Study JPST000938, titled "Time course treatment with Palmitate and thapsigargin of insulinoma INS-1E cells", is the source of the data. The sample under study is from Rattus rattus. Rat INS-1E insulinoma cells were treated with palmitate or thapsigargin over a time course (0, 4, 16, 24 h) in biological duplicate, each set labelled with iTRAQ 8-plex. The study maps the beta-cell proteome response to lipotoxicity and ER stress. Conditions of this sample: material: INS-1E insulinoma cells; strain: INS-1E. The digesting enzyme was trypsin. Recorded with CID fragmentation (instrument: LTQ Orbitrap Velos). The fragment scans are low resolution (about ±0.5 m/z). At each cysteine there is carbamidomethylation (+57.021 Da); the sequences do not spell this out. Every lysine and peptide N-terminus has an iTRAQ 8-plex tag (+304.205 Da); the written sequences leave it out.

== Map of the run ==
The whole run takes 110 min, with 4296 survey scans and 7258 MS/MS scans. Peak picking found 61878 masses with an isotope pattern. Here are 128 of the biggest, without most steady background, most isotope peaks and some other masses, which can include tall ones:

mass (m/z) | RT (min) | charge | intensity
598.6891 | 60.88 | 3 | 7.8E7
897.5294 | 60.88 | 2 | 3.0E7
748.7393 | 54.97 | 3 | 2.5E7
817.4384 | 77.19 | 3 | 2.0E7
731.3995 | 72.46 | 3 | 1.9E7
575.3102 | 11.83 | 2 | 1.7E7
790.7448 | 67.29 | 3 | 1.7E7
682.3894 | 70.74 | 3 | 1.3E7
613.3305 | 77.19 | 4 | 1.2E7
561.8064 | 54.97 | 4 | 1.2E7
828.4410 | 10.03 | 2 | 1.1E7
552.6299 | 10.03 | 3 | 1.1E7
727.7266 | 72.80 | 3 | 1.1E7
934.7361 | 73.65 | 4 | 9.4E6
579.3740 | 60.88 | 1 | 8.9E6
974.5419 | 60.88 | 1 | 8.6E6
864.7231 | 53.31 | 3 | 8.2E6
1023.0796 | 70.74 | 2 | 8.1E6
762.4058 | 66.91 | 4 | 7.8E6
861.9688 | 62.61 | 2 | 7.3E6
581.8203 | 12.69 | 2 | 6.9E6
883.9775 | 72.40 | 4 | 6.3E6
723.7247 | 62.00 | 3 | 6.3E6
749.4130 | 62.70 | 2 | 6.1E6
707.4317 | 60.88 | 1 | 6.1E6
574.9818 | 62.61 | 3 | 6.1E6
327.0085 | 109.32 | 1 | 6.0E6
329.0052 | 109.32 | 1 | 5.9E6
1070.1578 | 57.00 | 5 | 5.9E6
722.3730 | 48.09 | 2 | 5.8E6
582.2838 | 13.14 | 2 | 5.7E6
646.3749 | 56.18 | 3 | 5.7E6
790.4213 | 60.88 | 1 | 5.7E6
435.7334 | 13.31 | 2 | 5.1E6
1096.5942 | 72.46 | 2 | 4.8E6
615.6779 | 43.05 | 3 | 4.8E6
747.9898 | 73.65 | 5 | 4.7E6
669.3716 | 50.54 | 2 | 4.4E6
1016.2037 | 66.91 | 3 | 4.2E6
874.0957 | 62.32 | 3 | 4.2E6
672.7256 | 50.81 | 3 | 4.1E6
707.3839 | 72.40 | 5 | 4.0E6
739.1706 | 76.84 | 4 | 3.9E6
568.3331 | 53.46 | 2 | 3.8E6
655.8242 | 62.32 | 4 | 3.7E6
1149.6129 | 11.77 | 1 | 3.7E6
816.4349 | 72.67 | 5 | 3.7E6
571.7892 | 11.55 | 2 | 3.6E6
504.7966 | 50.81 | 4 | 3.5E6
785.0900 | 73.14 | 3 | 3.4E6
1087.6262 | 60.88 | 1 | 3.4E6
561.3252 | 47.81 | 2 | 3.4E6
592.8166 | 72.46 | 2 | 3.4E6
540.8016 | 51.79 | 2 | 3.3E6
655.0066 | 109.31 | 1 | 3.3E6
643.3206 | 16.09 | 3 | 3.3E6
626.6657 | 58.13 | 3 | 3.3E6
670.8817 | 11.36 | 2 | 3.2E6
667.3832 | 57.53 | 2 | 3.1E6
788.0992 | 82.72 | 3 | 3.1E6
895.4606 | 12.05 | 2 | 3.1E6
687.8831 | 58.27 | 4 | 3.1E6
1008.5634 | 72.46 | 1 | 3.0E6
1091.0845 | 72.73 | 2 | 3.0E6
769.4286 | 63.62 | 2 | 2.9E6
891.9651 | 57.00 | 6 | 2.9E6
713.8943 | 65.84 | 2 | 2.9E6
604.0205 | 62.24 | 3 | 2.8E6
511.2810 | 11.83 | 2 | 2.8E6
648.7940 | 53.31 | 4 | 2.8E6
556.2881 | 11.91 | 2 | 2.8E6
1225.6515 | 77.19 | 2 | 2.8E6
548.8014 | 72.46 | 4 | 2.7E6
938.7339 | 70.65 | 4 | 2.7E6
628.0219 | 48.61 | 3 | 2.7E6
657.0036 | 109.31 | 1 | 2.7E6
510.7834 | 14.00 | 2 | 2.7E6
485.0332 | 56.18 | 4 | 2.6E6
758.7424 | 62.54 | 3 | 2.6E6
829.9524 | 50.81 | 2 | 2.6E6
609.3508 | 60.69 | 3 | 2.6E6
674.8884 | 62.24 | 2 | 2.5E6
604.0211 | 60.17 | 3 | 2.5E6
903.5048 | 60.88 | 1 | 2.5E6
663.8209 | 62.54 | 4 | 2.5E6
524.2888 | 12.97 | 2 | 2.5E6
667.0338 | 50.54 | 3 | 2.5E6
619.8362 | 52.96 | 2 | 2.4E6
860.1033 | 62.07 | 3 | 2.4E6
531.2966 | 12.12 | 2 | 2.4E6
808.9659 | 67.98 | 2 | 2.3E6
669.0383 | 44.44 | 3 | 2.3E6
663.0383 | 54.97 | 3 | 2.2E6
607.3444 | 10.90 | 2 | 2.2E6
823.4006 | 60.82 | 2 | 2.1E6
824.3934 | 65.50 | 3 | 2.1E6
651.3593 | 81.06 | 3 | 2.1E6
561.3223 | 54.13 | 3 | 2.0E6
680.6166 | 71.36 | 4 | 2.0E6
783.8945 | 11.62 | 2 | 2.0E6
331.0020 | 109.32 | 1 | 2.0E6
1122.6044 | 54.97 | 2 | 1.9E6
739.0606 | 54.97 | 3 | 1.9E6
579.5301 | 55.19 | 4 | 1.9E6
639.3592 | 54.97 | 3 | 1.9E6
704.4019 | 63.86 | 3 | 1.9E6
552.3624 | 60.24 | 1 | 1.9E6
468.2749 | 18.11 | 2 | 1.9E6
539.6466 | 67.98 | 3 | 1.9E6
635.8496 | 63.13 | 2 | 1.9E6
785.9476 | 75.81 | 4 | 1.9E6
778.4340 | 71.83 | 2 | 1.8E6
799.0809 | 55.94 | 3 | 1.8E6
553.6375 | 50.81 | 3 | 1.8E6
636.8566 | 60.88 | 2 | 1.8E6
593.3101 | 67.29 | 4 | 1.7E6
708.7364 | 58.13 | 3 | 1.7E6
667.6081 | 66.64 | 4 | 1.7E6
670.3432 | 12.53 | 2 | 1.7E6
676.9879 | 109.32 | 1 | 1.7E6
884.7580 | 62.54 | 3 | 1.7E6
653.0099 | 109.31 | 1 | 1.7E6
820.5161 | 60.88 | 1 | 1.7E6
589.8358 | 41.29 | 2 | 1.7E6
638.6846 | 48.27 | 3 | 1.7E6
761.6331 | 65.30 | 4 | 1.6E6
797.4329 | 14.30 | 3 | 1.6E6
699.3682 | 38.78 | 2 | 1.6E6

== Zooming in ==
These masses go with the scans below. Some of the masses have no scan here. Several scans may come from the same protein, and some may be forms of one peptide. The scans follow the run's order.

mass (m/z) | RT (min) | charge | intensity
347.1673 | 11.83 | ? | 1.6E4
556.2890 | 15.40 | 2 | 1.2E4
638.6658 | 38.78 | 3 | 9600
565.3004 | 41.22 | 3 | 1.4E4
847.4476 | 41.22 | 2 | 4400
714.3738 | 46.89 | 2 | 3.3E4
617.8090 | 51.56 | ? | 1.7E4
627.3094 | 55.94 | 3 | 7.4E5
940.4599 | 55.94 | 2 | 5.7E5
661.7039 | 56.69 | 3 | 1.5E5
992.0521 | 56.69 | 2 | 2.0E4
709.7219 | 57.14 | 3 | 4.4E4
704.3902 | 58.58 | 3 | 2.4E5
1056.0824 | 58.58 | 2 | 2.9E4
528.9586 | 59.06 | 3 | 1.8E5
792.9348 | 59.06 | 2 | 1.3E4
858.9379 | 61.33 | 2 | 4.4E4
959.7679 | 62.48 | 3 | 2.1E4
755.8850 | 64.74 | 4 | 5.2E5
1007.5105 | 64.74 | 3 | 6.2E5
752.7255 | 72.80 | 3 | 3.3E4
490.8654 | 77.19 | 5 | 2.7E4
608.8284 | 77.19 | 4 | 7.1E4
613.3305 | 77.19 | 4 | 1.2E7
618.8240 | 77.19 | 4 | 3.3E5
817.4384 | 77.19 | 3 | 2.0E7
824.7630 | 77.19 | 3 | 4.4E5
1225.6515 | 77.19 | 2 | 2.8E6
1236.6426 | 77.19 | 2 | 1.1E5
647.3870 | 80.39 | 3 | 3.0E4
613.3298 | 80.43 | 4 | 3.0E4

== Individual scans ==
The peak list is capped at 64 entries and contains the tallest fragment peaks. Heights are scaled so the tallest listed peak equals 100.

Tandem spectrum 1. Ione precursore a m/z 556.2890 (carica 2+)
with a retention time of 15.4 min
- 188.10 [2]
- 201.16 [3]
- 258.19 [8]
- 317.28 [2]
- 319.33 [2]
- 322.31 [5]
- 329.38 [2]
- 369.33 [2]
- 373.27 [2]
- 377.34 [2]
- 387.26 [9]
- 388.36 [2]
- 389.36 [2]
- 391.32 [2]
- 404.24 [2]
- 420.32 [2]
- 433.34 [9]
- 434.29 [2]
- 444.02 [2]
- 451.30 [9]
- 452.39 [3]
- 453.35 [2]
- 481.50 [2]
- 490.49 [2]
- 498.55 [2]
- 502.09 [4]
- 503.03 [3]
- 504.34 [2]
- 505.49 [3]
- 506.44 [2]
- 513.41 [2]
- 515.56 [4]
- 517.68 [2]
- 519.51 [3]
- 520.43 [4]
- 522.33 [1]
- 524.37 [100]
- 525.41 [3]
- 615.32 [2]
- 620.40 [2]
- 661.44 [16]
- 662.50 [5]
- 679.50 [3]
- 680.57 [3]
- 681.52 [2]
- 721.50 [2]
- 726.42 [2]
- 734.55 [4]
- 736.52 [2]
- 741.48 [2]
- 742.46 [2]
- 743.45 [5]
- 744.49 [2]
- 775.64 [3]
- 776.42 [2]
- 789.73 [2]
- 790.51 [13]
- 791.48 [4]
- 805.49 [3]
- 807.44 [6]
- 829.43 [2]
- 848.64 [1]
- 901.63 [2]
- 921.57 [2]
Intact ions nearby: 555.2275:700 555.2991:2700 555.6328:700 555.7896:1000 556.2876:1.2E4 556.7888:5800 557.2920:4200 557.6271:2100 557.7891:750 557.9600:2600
Plausible peptides: none found

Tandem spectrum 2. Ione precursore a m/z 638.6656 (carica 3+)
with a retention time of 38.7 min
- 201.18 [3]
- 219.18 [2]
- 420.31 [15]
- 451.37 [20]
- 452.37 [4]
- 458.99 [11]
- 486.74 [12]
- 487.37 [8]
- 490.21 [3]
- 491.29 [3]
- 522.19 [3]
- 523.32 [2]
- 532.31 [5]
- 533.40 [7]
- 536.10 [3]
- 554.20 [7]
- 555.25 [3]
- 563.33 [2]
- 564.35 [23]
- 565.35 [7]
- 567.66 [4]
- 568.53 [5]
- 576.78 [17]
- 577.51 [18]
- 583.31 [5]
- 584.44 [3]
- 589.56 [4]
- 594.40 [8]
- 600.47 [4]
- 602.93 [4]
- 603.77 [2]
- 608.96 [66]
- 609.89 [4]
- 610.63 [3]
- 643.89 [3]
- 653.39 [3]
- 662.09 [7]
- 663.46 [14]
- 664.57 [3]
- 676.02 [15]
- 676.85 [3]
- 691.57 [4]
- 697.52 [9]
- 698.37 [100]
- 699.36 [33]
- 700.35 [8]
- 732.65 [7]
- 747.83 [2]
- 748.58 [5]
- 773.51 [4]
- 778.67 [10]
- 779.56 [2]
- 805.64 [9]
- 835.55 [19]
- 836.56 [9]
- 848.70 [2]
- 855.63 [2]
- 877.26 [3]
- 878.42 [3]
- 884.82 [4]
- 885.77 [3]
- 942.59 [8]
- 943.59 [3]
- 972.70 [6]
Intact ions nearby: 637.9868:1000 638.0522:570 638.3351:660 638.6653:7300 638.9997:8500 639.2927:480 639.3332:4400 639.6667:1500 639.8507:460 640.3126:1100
Plausible peptides:
  DYDPM[+15.9949]HGDVIK (0.99)
Source protein: Tyrosine-protein kinase Lyn (Lyn, Q07014, Rattus norvegicus)
What each peak is: 698.37 b3 | 608.96 y8++ | 699.36 b3 13C | 564.35 y2 | 451.37 y1 | 835.55 y5 | 676.02 b9++ | 420.31 b1 | 663.46 y3 | 486.74 y6++ | 778.67 y4 | 836.56 y5 13C | 942.59 b5 | 972.70 y6 | 583.31 b2 | 452.37 y1 13C | 943.59 b5 13C | 664.57 y3 13C | 584.44 b2 13C | 779.56 y4 13C

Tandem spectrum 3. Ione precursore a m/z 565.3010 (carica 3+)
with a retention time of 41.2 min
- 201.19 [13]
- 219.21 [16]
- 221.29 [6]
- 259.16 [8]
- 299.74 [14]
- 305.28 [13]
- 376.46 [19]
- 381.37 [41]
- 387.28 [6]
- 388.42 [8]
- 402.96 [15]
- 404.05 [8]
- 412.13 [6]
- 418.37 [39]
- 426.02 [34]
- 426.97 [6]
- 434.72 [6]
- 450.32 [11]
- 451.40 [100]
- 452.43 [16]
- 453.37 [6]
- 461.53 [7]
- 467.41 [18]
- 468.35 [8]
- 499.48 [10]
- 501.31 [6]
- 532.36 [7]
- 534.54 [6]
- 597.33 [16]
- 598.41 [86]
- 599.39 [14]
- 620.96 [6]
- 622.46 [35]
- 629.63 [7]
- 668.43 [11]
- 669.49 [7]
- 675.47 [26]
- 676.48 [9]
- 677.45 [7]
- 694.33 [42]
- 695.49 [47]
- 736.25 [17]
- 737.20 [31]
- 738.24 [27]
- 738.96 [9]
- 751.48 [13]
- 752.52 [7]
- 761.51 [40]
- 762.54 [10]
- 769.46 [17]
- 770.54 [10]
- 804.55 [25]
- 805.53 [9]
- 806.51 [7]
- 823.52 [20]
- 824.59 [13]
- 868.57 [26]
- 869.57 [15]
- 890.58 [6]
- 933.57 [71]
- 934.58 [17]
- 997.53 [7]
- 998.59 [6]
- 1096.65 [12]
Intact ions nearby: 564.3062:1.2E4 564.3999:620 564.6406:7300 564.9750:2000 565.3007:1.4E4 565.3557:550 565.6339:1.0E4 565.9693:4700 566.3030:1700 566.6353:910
Plausible peptides:
  LEQEEYM[+15.9949]K (0.99)
Source protein: Unconventional myosin-Va (Myo5a, Q9QYF3, Rattus norvegicus) (or a close relative)
What each peak is: 451.40 y1 | 598.41 y2 | 933.57 b5 | 381.37 y3++ | 761.51 y3 | 418.37 b1 | 622.46 b7++ | 675.47 b3 | 804.55 b4 | 467.41 b5++ | 934.58 b5 13C | 452.43 y1 13C | 402.96 b4++ | 299.74 y2++ | 599.39 y2 13C | 1096.65 b6 | 762.54 y3 13C | 805.53 b4 13C | 676.48 b3 13C | 890.58 y4 | 501.31 y5-H2O++

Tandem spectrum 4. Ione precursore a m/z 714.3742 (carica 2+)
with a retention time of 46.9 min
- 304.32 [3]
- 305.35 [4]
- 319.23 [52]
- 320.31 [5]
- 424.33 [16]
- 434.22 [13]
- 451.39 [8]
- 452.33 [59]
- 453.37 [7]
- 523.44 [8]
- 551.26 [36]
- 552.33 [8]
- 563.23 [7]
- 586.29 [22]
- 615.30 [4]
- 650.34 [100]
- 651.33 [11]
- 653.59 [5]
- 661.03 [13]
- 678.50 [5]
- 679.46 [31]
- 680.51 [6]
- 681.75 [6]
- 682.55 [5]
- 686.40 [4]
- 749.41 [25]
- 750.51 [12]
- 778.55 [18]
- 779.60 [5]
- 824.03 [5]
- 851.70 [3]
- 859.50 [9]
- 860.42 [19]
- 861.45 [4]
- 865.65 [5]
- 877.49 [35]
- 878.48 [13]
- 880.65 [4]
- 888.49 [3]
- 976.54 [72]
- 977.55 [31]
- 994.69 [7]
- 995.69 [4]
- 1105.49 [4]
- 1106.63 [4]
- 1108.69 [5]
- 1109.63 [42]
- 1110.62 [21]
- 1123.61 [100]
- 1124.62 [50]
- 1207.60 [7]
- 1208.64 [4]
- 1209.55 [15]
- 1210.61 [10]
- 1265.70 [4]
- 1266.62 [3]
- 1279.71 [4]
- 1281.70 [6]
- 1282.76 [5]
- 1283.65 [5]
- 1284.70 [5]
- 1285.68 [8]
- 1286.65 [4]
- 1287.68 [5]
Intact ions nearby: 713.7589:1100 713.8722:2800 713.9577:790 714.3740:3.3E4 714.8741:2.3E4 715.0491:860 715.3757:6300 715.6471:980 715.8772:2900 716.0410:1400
Plausible peptides:
  FVQVSEDSGR (0.99)
Source protein: SLIT-ROBO Rho GTPase-activating protein 2 (Srgap2, D4A208, Rattus norvegicus)
What each peak is: 650.34 y6 | 976.54 y9 | 452.33 b1 | 319.23 y3 | 1109.63 b7 | 551.26 b2 | 877.49 y8 | 679.46 b3 | 977.55 y9 13C | 749.41 y7 | 1110.62 b7 13C | 860.42 y8-NH3 | 778.55 b4 | 424.33 a1 | 434.22 y4 | 878.48 y8 13C | 651.33 y6 13C | 859.50 y8-H2O | 523.44 a2 | 552.33 b2 13C | 453.37 b1 13C | 563.23 y5 | 994.69 b6 | 680.51 b3 13C | 865.65 b5 | 779.60 b4 13C | 995.69 b6 13C | 861.45 y8-NH3 13C

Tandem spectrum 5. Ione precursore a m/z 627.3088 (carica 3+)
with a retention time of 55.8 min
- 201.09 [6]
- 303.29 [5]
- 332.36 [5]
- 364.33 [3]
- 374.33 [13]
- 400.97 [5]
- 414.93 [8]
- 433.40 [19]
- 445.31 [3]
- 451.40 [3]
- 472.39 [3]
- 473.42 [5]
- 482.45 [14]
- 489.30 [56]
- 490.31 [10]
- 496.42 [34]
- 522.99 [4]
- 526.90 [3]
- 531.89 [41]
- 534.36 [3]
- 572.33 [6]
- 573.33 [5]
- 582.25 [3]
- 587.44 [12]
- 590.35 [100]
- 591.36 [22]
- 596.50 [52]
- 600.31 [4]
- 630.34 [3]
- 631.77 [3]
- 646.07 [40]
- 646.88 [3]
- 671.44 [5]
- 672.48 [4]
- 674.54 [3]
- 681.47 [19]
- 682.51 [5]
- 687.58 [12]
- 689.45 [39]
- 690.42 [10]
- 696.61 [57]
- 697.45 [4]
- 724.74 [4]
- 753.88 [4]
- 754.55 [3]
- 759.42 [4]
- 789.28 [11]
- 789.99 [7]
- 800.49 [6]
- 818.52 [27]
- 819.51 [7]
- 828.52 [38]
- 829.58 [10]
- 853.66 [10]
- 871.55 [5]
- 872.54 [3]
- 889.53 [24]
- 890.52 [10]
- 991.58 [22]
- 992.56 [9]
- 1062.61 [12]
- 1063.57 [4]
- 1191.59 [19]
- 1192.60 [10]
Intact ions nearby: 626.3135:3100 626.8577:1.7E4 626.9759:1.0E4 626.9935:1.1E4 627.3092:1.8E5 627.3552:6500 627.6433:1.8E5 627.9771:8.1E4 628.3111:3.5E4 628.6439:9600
Plausible peptides:
  QTM[+15.9949]FYAEVTDAQR (0.99)
Source protein: Uridine diphosphate glucose pyrophosphatase NUDT14 (Nudt14, D4A1D4, Rattus norvegicus)
What each peak is: 590.35 y5 | 696.61 b9++ | 489.30 y4 | 596.50 b7++ | 531.89 b6++ | 646.07 b8++ | 689.45 y6 | 828.52 b4 | 496.42 b5++ | 818.52 y7 | 889.53 y8 | 991.58 b5 | 591.36 y5 13C | 1191.59 b7 | 681.47 b3 | 433.40 b1 | 374.33 y3 | 1062.61 b6 | 587.44 b7-H2O++ | 687.58 b9-H2O++ | 789.28 b11++ | 1192.60 b7 13C | 690.42 y6 13C | 853.66 b12++ | 490.31 y4 13C | 890.52 y8 13C | 829.58 b4 13C | 992.56 b5 13C | 414.93 b4++ | 819.51 y7 13C | 572.33 y5-H2O | 303.29 y2 | 871.55 y8-H2O | 671.44 y6-H2O | 682.51 b3 13C | 600.31 y10++ | 1063.57 b6 13C | 522.99 b6-H2O++ | 753.88 b10++ | 526.90 y9++ | 472.39 y4-NH3 | 445.31 y8++ | 534.36 b2

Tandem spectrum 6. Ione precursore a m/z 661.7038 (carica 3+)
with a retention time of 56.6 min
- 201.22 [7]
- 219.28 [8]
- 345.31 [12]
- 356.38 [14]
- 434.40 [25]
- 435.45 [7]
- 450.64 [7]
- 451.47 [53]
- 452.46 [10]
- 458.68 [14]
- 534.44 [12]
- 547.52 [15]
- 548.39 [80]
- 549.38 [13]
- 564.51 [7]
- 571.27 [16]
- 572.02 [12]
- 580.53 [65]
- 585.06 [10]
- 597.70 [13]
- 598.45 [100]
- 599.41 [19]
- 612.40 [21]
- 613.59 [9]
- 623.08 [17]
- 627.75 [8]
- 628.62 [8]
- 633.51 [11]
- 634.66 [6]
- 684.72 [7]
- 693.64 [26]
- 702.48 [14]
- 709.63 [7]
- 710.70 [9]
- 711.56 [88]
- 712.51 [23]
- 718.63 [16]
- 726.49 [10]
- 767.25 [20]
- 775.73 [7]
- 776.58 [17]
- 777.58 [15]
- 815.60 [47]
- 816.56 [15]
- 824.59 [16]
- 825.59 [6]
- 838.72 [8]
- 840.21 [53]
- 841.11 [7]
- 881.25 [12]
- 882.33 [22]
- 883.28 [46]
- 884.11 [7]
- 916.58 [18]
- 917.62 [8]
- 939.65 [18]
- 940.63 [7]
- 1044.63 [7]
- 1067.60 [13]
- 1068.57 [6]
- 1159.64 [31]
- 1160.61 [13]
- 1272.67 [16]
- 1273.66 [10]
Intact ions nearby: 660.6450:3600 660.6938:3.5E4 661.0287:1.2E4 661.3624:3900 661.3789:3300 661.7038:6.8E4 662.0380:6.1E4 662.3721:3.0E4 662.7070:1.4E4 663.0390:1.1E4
Plausible peptides:
  ENPGLTQDIIM[+15.9949]K (0.99)
Source protein: Programmed cell death protein 10 (Pdcd10, Q6NX65, Rattus norvegicus)
What each peak is: 598.45 y2 | 711.56 y3 | 548.39 b2 | 580.53 b8++ | 451.47 y1 | 815.60 b5 | 1159.64 b8 | 693.64 b10++ | 434.40 b1 or y1-NH3 | 712.51 y3 13C | 767.25 b11++ or y11-NH3++ | 599.41 y2 13C | 939.65 y5 | 916.58 b6 | 824.59 y4 | 1272.67 b9 | 718.63 y10++ | 816.56 b5 13C | 702.48 b4 | 356.38 y3++ | 549.38 b2 13C | 1160.61 b8 13C | 1067.60 y6 | 534.44 y6++ | 585.06 y7++ | 1273.66 b9 13C | 452.46 y1 13C | 917.62 b6 13C | 1044.63 b7 | 940.63 y5 13C | 709.63 y10-H2O++ | 775.73 y11++ | 825.59 y4 13C | 1068.57 y6 13C

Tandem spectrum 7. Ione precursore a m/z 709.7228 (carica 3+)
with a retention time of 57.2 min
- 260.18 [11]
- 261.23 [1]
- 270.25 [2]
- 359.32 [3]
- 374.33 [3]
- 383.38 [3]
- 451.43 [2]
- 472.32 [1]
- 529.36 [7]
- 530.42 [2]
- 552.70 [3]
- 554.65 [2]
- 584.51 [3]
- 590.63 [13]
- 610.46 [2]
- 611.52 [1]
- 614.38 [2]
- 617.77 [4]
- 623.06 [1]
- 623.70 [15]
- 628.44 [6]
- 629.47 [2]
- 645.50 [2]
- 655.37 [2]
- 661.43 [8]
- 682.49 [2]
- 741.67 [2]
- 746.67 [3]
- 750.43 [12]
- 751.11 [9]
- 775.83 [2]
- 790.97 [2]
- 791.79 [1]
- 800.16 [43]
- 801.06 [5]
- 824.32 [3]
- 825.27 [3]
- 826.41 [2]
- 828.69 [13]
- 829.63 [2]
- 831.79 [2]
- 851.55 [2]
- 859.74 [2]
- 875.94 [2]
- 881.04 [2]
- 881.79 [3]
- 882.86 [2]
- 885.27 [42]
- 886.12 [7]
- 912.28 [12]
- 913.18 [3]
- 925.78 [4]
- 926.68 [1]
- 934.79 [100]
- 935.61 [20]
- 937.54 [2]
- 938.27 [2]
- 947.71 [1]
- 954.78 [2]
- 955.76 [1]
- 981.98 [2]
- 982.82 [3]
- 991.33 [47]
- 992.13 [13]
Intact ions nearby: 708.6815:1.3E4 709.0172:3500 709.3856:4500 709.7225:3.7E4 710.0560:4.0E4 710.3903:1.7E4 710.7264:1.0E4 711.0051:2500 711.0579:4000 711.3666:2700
Plausible peptides:
  CP[+15.9949]GTDSEKVGLVLQ (0.85)
  other (0.15)
Source protein: Glycylpeptide N-tetradecanoyltransferase (Nmt2, A0A8I5ZLL5, Rattus norvegicus)
What each peak is: 934.79 b12++ | 991.33 b13++ | 800.16 b9++ | 885.27 b11++ | 828.69 b10++ | 750.43 b8++ | 260.18 y2 | 529.36 y5 | 628.44 y6 | 359.32 y3 | 530.42 y5 13C | 610.46 y6-H2O | 629.47 y6 13C

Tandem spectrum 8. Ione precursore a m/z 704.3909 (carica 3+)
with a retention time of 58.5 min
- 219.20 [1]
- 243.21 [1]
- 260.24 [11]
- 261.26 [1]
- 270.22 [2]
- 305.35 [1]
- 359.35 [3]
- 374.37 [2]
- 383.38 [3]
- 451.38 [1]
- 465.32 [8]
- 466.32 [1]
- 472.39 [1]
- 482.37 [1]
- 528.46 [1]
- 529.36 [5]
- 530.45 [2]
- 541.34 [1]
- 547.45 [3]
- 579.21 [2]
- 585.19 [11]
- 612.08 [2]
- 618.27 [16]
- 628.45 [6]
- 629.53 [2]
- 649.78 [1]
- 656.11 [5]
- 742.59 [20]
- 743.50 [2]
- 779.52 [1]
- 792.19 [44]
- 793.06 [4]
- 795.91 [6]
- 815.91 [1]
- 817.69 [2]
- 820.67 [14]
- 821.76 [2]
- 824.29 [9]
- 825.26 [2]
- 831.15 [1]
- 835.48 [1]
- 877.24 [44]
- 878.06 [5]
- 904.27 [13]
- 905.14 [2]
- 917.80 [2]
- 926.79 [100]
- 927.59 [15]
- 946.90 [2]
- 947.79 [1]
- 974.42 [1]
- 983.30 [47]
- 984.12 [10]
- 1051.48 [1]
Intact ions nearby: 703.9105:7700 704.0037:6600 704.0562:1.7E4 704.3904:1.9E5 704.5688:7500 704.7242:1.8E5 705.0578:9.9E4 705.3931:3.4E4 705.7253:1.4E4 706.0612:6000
Compared with scan 7, this peptide measures about 16.00 Da lighter. Recurring here: that scan's y2, y3, y5 and y6. Moved by the same mass, divided by the ion's charge: scan 7's b8++ to 742.59, b9++ to 792.19, b10++ to 820.67, b11++ to 877.24, b12++ to 926.79.
Plausible peptides:
  CPGTDSEKVGLVLQ (0.99)
Source protein: Glycylpeptide N-tetradecanoyltransferase (Nmt2, A0A8I5ZLL5, Rattus norvegicus)
What each peak is: 926.79 b12++ | 983.30 b13++ | 792.19 b9++ | 877.24 b11++ | 742.59 b8++ | 820.67 b10++ | 260.24 y2 | 824.29 y13++ | 465.32 b1 | 628.45 y6 | 529.36 y5 | 359.35 y3 | 629.53 y6 13C | 530.45 y5 13C | 466.32 b1 13C | 1051.48 b7

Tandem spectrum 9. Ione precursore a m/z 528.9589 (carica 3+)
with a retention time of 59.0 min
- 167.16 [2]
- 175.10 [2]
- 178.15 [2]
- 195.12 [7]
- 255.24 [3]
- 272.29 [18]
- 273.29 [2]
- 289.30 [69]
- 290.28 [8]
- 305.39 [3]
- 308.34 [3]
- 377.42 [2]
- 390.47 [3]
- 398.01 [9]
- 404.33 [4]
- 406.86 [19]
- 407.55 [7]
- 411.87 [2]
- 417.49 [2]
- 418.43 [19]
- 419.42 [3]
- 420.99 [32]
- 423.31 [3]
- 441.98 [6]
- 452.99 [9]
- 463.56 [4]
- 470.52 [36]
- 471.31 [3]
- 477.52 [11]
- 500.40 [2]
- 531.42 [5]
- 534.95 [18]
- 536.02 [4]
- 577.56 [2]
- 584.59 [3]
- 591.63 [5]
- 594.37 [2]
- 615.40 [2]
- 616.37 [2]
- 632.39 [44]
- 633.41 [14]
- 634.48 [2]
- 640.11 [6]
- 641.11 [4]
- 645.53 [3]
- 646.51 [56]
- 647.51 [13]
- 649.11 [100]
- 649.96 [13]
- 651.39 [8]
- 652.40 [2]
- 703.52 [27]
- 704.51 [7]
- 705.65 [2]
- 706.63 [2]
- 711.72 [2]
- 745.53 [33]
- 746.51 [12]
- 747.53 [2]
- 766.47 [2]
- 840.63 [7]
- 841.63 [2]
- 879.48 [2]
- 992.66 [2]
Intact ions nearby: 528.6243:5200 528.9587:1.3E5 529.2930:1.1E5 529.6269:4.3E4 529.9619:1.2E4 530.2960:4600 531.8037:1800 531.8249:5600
Plausible peptides:
  IIN[+0.9840]GHLDLDNR (0.98)
Source protein: E3 UFM1-protein ligase 1 (Ufl1, B2GV24, Rattus norvegicus)
What each peak is: 649.11 b9++ | 289.30 y2 | 646.51 b3 | 632.39 y5 | 470.52 y8++ | 745.53 y6 | 420.99 b5++ | 703.52 b4 | 418.43 b1 | 534.95 b7++ | 272.29 y2-NH3 | 633.41 y5 13C | 647.51 b3 13C | 746.51 y6 13C | 477.52 b6++ | 840.63 b5 | 704.51 b4 13C | 640.11 b9-H2O++ | 441.98 y7++ | 591.63 b8++ | 531.42 b2 | 404.33 y3 | 584.59 y10++ | 390.47 a1 | 419.42 b1 13C | 411.87 b5-H2O++ | 841.63 b5 13C

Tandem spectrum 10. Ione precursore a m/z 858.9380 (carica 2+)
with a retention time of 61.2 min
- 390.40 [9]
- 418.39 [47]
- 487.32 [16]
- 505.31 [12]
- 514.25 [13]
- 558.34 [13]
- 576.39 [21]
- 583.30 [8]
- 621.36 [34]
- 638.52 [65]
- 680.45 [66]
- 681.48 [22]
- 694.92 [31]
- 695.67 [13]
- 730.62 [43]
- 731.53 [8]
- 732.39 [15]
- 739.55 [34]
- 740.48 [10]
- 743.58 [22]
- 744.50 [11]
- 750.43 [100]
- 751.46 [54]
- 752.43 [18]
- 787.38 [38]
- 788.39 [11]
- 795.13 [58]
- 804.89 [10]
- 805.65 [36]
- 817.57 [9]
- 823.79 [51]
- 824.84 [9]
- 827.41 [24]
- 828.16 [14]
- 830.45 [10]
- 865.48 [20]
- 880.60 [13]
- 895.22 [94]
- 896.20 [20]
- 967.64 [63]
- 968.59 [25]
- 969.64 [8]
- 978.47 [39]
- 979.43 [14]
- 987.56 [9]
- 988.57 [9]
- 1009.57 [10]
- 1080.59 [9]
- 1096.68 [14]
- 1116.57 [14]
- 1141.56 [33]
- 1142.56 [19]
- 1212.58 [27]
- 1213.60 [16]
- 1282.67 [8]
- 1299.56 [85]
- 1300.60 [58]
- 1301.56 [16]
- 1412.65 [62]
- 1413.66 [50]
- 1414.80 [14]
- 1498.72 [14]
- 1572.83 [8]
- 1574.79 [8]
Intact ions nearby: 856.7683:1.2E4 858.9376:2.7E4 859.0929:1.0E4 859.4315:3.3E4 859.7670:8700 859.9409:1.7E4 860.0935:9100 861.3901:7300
Plausible peptides:
  LSAYLDESGSQSR (0.99)
Source protein: Focadhesin (Focad, F1LU27, Rattus norvegicus)
What each peak is: 750.43 y7 | 1299.56 y12 | 967.64 b6 | 1300.60 y12 13C | 751.46 y7 13C | 418.39 b1 | 978.47 y9 | 621.36 y6 | 739.55 b4 | 1141.56 y10 | 1212.58 y11 | 968.59 b6 13C | 576.39 b3 | 865.48 y8 | 1142.56 y10 13C | 1213.60 y11 13C | 487.32 b2-H2O | 732.39 y7-H2O | 1096.68 b7 | 979.43 y9 13C | 558.34 b3-H2O | 505.31 b2 | 740.48 b4 13C | 390.40 a1

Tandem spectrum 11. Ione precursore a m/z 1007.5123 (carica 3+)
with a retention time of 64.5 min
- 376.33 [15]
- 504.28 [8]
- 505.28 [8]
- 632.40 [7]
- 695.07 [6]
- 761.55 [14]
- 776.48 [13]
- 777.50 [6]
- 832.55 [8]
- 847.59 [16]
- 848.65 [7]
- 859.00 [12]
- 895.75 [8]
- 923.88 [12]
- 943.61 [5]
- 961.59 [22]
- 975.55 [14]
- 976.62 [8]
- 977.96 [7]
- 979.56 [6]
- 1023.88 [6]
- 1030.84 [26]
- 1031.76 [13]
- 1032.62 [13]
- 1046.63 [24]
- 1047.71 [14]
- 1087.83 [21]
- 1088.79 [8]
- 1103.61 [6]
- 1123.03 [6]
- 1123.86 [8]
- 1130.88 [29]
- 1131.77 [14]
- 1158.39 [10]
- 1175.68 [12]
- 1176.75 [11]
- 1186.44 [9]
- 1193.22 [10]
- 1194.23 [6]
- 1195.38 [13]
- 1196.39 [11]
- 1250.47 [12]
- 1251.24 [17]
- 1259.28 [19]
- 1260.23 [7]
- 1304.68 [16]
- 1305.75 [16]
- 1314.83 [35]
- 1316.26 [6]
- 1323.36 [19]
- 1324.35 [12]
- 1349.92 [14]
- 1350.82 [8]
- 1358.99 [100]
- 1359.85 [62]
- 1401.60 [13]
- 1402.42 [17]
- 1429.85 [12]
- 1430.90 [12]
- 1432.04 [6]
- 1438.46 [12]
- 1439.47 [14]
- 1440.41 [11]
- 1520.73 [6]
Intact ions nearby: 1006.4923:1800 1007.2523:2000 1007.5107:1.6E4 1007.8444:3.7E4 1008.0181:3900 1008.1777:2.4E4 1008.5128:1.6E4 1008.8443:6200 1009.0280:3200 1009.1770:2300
Plausible peptides:
  AQQEAEAAQRLSEEEAQASAISVGSR (0.99)
Source protein: Tubulin-folding cofactor B (Tbcb, Q1RP74, Rattus norvegicus)
What each peak is: 1130.88 y22++ | 1030.84 y20++ | 1046.63 y11 | 961.59 b6 | 1087.83 b17++ | 1323.36 y25++ | 847.59 y9 | 1304.68 y13 | 376.33 b1 | 761.55 b4 | 975.55 y10 | 1047.71 y11 13C | 1195.38 y23++ | 1032.62 b7 | 776.48 y8 | 1175.68 y12 | 923.88 b14++ | 859.00 b13++ | 1176.75 y12 13C | 1193.22 b20-H2O++ | 504.28 b2 | 832.55 b5 | 895.75 y17++ | 976.62 y10 13C | 632.40 b3 | 848.65 y9 13C | 1520.73 y15 | 1023.88 b16++ | 1123.03 b18++ | 777.50 y8 13C | 1103.61 b8 | 943.61 b6-H2O

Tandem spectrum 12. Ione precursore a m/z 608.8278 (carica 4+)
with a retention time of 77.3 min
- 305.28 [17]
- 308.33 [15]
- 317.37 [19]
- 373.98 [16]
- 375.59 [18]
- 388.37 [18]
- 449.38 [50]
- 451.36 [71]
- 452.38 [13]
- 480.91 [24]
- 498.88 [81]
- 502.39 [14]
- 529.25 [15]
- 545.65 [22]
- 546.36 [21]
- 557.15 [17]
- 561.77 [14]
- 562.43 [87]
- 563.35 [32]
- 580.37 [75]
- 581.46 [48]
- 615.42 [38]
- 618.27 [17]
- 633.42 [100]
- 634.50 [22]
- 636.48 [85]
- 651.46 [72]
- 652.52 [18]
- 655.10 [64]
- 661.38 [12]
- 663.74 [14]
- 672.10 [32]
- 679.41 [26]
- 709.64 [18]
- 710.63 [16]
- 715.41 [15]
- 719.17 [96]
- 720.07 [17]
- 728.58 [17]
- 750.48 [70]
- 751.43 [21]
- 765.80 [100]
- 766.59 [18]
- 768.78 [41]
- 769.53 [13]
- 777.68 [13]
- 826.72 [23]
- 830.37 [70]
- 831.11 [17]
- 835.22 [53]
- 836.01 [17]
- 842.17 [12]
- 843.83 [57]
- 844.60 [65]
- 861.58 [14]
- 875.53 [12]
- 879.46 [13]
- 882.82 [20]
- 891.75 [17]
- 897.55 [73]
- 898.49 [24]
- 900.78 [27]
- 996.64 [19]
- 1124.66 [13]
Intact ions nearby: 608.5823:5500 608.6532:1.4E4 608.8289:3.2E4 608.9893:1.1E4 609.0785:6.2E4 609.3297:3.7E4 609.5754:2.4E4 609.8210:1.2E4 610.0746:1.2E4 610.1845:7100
Plausible peptides: unidentified

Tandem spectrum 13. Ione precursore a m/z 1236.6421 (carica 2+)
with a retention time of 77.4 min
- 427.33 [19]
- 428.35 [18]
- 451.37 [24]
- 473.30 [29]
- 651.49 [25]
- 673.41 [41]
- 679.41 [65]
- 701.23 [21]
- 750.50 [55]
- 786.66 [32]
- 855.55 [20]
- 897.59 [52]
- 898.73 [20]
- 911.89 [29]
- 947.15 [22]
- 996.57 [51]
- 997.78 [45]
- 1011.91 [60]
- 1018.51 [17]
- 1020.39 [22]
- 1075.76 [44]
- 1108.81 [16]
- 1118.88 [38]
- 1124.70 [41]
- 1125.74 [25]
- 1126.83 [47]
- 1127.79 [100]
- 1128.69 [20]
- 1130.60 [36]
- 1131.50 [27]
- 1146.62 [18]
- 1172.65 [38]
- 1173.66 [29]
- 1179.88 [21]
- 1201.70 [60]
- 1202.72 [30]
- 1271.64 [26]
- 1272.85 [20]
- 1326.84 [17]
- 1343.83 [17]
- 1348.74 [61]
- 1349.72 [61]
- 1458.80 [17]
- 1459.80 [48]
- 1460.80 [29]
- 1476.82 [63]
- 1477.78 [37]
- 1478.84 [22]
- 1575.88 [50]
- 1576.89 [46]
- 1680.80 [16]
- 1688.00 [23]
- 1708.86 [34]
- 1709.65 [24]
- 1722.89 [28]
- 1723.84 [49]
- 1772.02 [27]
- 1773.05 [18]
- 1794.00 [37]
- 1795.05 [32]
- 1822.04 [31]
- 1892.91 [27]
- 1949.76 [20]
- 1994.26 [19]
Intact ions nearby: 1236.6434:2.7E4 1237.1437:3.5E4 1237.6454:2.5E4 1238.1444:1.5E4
Plausible peptides:
  STGEAFVQFASQEIAEK with a sodium ion in place of a proton (+21.982 Da); the site is not settled (0.90)
Source protein: Heterogeneous nuclear ribonucleoprotein H (Hnrnph1, Q8VHV7, Rattus norvegicus) (or a close relative)
What each peak is: 679.41 b4 | 1476.82 y10 | 1349.72 y9 13C | 1348.74 y9 | 1201.70 y8 | 750.50 b5 | 897.59 b6 or y13++ | 996.57 b7 | 1575.88 y11 | 1576.89 y11 13C | 1124.70 b8 | 1477.78 y10 13C | 1794.00 y13 | 1130.60 y7 | 1708.86 b13 | 1795.05 y13 13C | 1822.04 b14 | 1202.72 y8 13C | 1722.89 y12 | 1892.91 b15 | 1131.50 y7 13C | 1271.64 b9 | 651.49 y3 | 1125.74 b8 13C | 451.37 y1 | 1458.80 y10-H2O

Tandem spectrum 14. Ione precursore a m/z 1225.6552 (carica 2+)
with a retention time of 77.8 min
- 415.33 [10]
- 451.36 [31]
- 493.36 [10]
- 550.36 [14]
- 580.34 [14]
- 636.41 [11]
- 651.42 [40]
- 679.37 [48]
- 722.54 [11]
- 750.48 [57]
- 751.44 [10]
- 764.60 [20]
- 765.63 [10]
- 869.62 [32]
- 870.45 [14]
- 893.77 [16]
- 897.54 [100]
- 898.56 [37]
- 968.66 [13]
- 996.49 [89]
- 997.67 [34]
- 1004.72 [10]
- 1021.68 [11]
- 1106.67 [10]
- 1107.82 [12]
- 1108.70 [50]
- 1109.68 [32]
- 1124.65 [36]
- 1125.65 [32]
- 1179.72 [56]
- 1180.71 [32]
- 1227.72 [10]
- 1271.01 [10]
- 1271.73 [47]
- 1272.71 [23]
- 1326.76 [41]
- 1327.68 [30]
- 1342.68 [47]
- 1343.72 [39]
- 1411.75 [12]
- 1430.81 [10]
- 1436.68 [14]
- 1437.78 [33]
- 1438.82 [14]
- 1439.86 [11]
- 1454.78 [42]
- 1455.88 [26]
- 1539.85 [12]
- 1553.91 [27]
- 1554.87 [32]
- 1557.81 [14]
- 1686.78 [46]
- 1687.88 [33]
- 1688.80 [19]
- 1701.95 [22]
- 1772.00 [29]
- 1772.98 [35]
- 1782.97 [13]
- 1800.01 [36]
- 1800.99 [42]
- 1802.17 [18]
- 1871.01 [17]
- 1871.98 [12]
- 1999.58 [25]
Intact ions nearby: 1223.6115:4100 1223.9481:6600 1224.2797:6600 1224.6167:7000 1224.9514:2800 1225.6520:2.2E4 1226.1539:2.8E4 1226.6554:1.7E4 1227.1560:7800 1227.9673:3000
Against scan 13, the neutral mass is about 21.97 Da lighter. Recurring here: that scan's b4, b5, b7, b8, b9, y1 and y3. Moved by the same mass: scan 13's b13 to 1686.78, b14 to 1800.01, b15 to 1871.01, y7 to 1108.70, y8 to 1179.72.
Plausible peptides:
  STGEAFVQFASQEIAEK (0.99)
Source protein: Heterogeneous nuclear ribonucleoprotein H (Hnrnph1, Q8VHV7, Rattus norvegicus) (or a close relative)
What each peak is: 897.54 b6 | 996.49 b7 | 750.48 b5 | 1179.72 y8 | 1108.70 y7 | 679.37 b4 | 1342.68 b10 | 1271.73 b9 | 1686.78 b13 | 1800.99 b14 13C | 1454.78 y10 | 1326.76 y9 | 651.42 y3 | 1343.72 b10 13C | 898.56 b6 13C | 1800.01 b14 | 1124.65 b8 | 1772.98 y13 13C | 997.67 b7 13C | 1687.88 b13 13C | 1125.65 b8 13C | 1109.68 y7 13C | 1180.71 y8 13C | 1554.87 y11 13C | 451.36 y1 | 1327.68 y9 13C | 1772.00 y13 | 1553.91 y11 | 1455.88 y10 13C | 1272.71 b9 13C | 764.60 y4 | 1871.01 b15 | 893.77 y5 | 580.34 y2 | 1557.81 b12 | 550.36 b3 | 1782.97 b14-NH3 | 968.66 a7 | 1411.75 b11-H2O | 1871.98 b15 13C | 1539.85 b12-H2O | 1021.68 y6 | 722.54 a5 | 751.44 b5 13C | 493.36 b2 | 765.63 y4 13C | 1106.67 b8-H2O

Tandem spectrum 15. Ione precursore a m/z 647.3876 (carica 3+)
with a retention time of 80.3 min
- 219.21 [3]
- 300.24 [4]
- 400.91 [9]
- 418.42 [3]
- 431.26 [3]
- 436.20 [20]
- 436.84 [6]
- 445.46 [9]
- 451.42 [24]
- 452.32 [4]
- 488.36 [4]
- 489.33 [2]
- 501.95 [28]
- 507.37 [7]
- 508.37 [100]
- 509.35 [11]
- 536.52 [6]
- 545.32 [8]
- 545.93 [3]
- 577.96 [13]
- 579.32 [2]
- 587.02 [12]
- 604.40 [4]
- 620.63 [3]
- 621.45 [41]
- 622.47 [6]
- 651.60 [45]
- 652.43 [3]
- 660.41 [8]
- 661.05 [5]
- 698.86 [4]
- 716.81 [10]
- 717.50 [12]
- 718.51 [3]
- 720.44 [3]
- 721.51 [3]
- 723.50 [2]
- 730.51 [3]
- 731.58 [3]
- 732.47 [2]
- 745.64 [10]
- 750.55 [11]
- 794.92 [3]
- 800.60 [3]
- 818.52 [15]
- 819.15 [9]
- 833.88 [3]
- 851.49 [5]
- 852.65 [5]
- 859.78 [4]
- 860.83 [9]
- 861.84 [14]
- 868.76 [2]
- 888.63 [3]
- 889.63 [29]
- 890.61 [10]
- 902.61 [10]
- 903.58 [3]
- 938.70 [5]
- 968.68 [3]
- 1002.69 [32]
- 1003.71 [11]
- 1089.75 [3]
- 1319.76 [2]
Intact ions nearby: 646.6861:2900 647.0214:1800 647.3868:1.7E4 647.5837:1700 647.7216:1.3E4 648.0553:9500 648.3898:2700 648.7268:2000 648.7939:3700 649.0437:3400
Plausible peptides:
  LADITAISTELGK (0.99)
Source protein: Pleckstrin homology domain-containing family M member 2 (Plekhm2, D4A932, Rattus norvegicus)
What each peak is: 508.37 y2 | 651.60 b10-H2O++ | 621.45 y3 | 1002.69 b7 | 889.63 b6 | 501.95 b7++ | 451.42 y1 | 818.52 b5 | 717.50 b4 | 587.02 b9-H2O++ | 750.55 y4 | 1003.71 b7 13C | 509.35 y2 13C | 716.81 b11++ | 890.61 b6 13C | 745.64 b12++ | 445.46 b6++ | 545.32 b8++ | 622.47 y3 13C | 536.52 b8-H2O++ | 851.49 y5 | 938.70 y6 | 452.32 y1 13C | 604.40 b3 | 1089.75 b8 | 800.60 b5-H2O | 418.42 b1 | 718.51 b4 13C | 1319.76 b10

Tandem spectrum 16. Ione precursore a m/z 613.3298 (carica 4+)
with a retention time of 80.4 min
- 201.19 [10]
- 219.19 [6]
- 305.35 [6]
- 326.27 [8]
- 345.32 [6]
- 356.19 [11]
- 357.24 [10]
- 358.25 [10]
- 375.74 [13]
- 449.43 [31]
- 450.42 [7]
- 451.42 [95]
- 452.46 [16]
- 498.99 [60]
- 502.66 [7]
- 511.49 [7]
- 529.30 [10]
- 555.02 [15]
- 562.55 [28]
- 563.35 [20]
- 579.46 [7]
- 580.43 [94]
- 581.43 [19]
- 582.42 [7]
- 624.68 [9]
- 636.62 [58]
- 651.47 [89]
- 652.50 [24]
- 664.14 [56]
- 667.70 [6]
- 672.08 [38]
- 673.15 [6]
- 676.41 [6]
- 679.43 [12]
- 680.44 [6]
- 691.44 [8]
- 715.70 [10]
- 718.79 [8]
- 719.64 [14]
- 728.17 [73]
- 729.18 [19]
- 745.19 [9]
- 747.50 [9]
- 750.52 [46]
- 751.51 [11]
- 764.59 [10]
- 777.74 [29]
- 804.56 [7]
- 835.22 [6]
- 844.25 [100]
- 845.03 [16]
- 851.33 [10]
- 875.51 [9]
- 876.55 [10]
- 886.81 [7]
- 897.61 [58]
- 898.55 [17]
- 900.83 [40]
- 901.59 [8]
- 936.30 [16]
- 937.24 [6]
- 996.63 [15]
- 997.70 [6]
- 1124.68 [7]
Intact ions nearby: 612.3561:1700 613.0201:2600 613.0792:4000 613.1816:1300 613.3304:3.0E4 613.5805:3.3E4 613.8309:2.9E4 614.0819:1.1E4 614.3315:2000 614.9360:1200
Same neutral mass as scan 14, at another charge, but 3 min later. The peaks in common include scan 14's b5, b6, b7, b8, y1, y2, y3 and y4.
Plausible peptides:
  STGEAFVQFASQEIAEK (0.99)
Source protein: Heterogeneous nuclear ribonucleoprotein H (Hnrnph1, Q8VHV7, Rattus norvegicus) (or a close relative)
What each peak is: 844.25 b13++ | 451.42 y1 | 580.43 y2 | 651.47 y3 | 728.17 y10++ | 498.99 b7++ | 636.62 b9++ | 897.61 b6 | 664.14 y9++ | 750.52 b5 | 900.83 b14++ | 672.08 b10++ | 449.43 b6++ | 777.74 y11++ | 652.50 y3 13C | 581.43 y2 13C | 898.55 b6 13C | 452.46 y1 13C | 936.30 b15++ | 555.02 y7++ | 996.63 b7 | 679.43 b4 | 751.51 b5 13C | 851.33 y12++ | 715.70 b11++ | 876.55 y5-NH3 | 764.59 y4 | 875.51 y5-H2O | 747.50 y4-NH3 | 326.27 y3++ | 1124.68 b8 | 511.49 y6++ | 886.81 y13++ | 997.70 b7 13C | 835.22 b13-H2O++ | 680.44 b4 13C

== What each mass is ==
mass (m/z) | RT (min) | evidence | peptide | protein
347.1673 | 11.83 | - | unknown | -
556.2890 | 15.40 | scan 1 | unknown | -
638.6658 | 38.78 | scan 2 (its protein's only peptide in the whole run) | DYDPM[+15.9949]HGDVIK | Lyn (rests on one peptide)
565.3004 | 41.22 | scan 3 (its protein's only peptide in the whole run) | LEQEEYM[+15.9949]K | Myo5a (or a close relative) (rests on one peptide)
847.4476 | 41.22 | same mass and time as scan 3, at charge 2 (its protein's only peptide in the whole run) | LEQEEYM[+15.9949]K | Myo5a (or a close relative) (rests on one peptide)
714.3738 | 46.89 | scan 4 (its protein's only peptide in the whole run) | FVQVSEDSGR | Srgap2 (rests on one peptide)
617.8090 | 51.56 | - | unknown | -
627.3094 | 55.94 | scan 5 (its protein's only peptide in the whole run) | QTM[+15.9949]FYAEVTDAQR | Nudt14 (rests on one peptide)
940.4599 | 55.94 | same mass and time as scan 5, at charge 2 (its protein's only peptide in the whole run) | QTM[+15.9949]FYAEVTDAQR | Nudt14 (rests on one peptide)
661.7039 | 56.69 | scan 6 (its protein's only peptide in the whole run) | ENPGLTQDIIM[+15.9949]K | Pdcd10 (rests on one peptide)
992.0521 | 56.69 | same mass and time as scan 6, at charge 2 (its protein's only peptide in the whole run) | ENPGLTQDIIM[+15.9949]K | Pdcd10 (rests on one peptide)
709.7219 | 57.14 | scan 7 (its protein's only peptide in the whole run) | CP[+15.9949]GTDSEKVGLVLQ | Nmt2 (rests on one peptide)
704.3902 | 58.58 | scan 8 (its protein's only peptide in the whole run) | CPGTDSEKVGLVLQ | Nmt2 (rests on one peptide)
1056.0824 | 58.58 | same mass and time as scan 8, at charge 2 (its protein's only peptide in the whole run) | CPGTDSEKVGLVLQ | Nmt2 (rests on one peptide)
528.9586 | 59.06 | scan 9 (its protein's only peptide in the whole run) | IIN[+0.9840]GHLDLDNR | Ufl1 (rests on one peptide)
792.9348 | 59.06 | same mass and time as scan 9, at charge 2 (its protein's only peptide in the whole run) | IIN[+0.9840]GHLDLDNR | Ufl1 (rests on one peptide)
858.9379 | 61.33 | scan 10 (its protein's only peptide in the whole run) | LSAYLDESGSQSR | Focad (rests on one peptide)
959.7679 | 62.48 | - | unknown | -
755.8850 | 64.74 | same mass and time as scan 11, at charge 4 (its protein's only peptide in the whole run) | AQQEAEAAQRLSEEEAQASAISVGSR | Tbcb (rests on one peptide)
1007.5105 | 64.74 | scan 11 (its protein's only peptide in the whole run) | AQQEAEAAQRLSEEEAQASAISVGSR | Tbcb (rests on one peptide)
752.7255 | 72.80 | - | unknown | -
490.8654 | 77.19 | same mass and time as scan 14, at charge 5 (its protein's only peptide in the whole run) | STGEAFVQFASQEIAEK | Hnrnph1 (or a close relative) (rests on one peptide)
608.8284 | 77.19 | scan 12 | unknown | -
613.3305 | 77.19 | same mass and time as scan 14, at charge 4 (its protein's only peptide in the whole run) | STGEAFVQFASQEIAEK | Hnrnph1 (or a close relative) (rests on one peptide)
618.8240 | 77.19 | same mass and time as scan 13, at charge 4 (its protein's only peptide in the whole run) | STGEAFVQFASQEIAEK + a sodium ion in place of a proton (+21.982 Da) (site open) | Hnrnph1 (or a close relative) (rests on one peptide)
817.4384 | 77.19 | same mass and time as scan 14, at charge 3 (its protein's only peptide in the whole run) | STGEAFVQFASQEIAEK | Hnrnph1 (or a close relative) (rests on one peptide)
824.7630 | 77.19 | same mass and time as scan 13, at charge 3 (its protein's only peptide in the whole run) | STGEAFVQFASQEIAEK + a sodium ion in place of a proton (+21.982 Da) (site open) | Hnrnph1 (or a close relative) (rests on one peptide)
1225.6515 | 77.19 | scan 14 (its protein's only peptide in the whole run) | STGEAFVQFASQEIAEK | Hnrnph1 (or a close relative) (rests on one peptide)
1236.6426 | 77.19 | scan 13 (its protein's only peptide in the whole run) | STGEAFVQFASQEIAEK + a sodium ion in place of a proton (+21.982 Da) (site open) | Hnrnph1 (or a close relative) (rests on one peptide)
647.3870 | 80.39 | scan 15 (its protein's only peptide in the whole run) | LADITAISTELGK | Plekhm2 (rests on one peptide)
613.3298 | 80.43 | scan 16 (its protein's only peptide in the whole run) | STGEAFVQFASQEIAEK | Hnrnph1 (or a close relative) (rests on one peptide)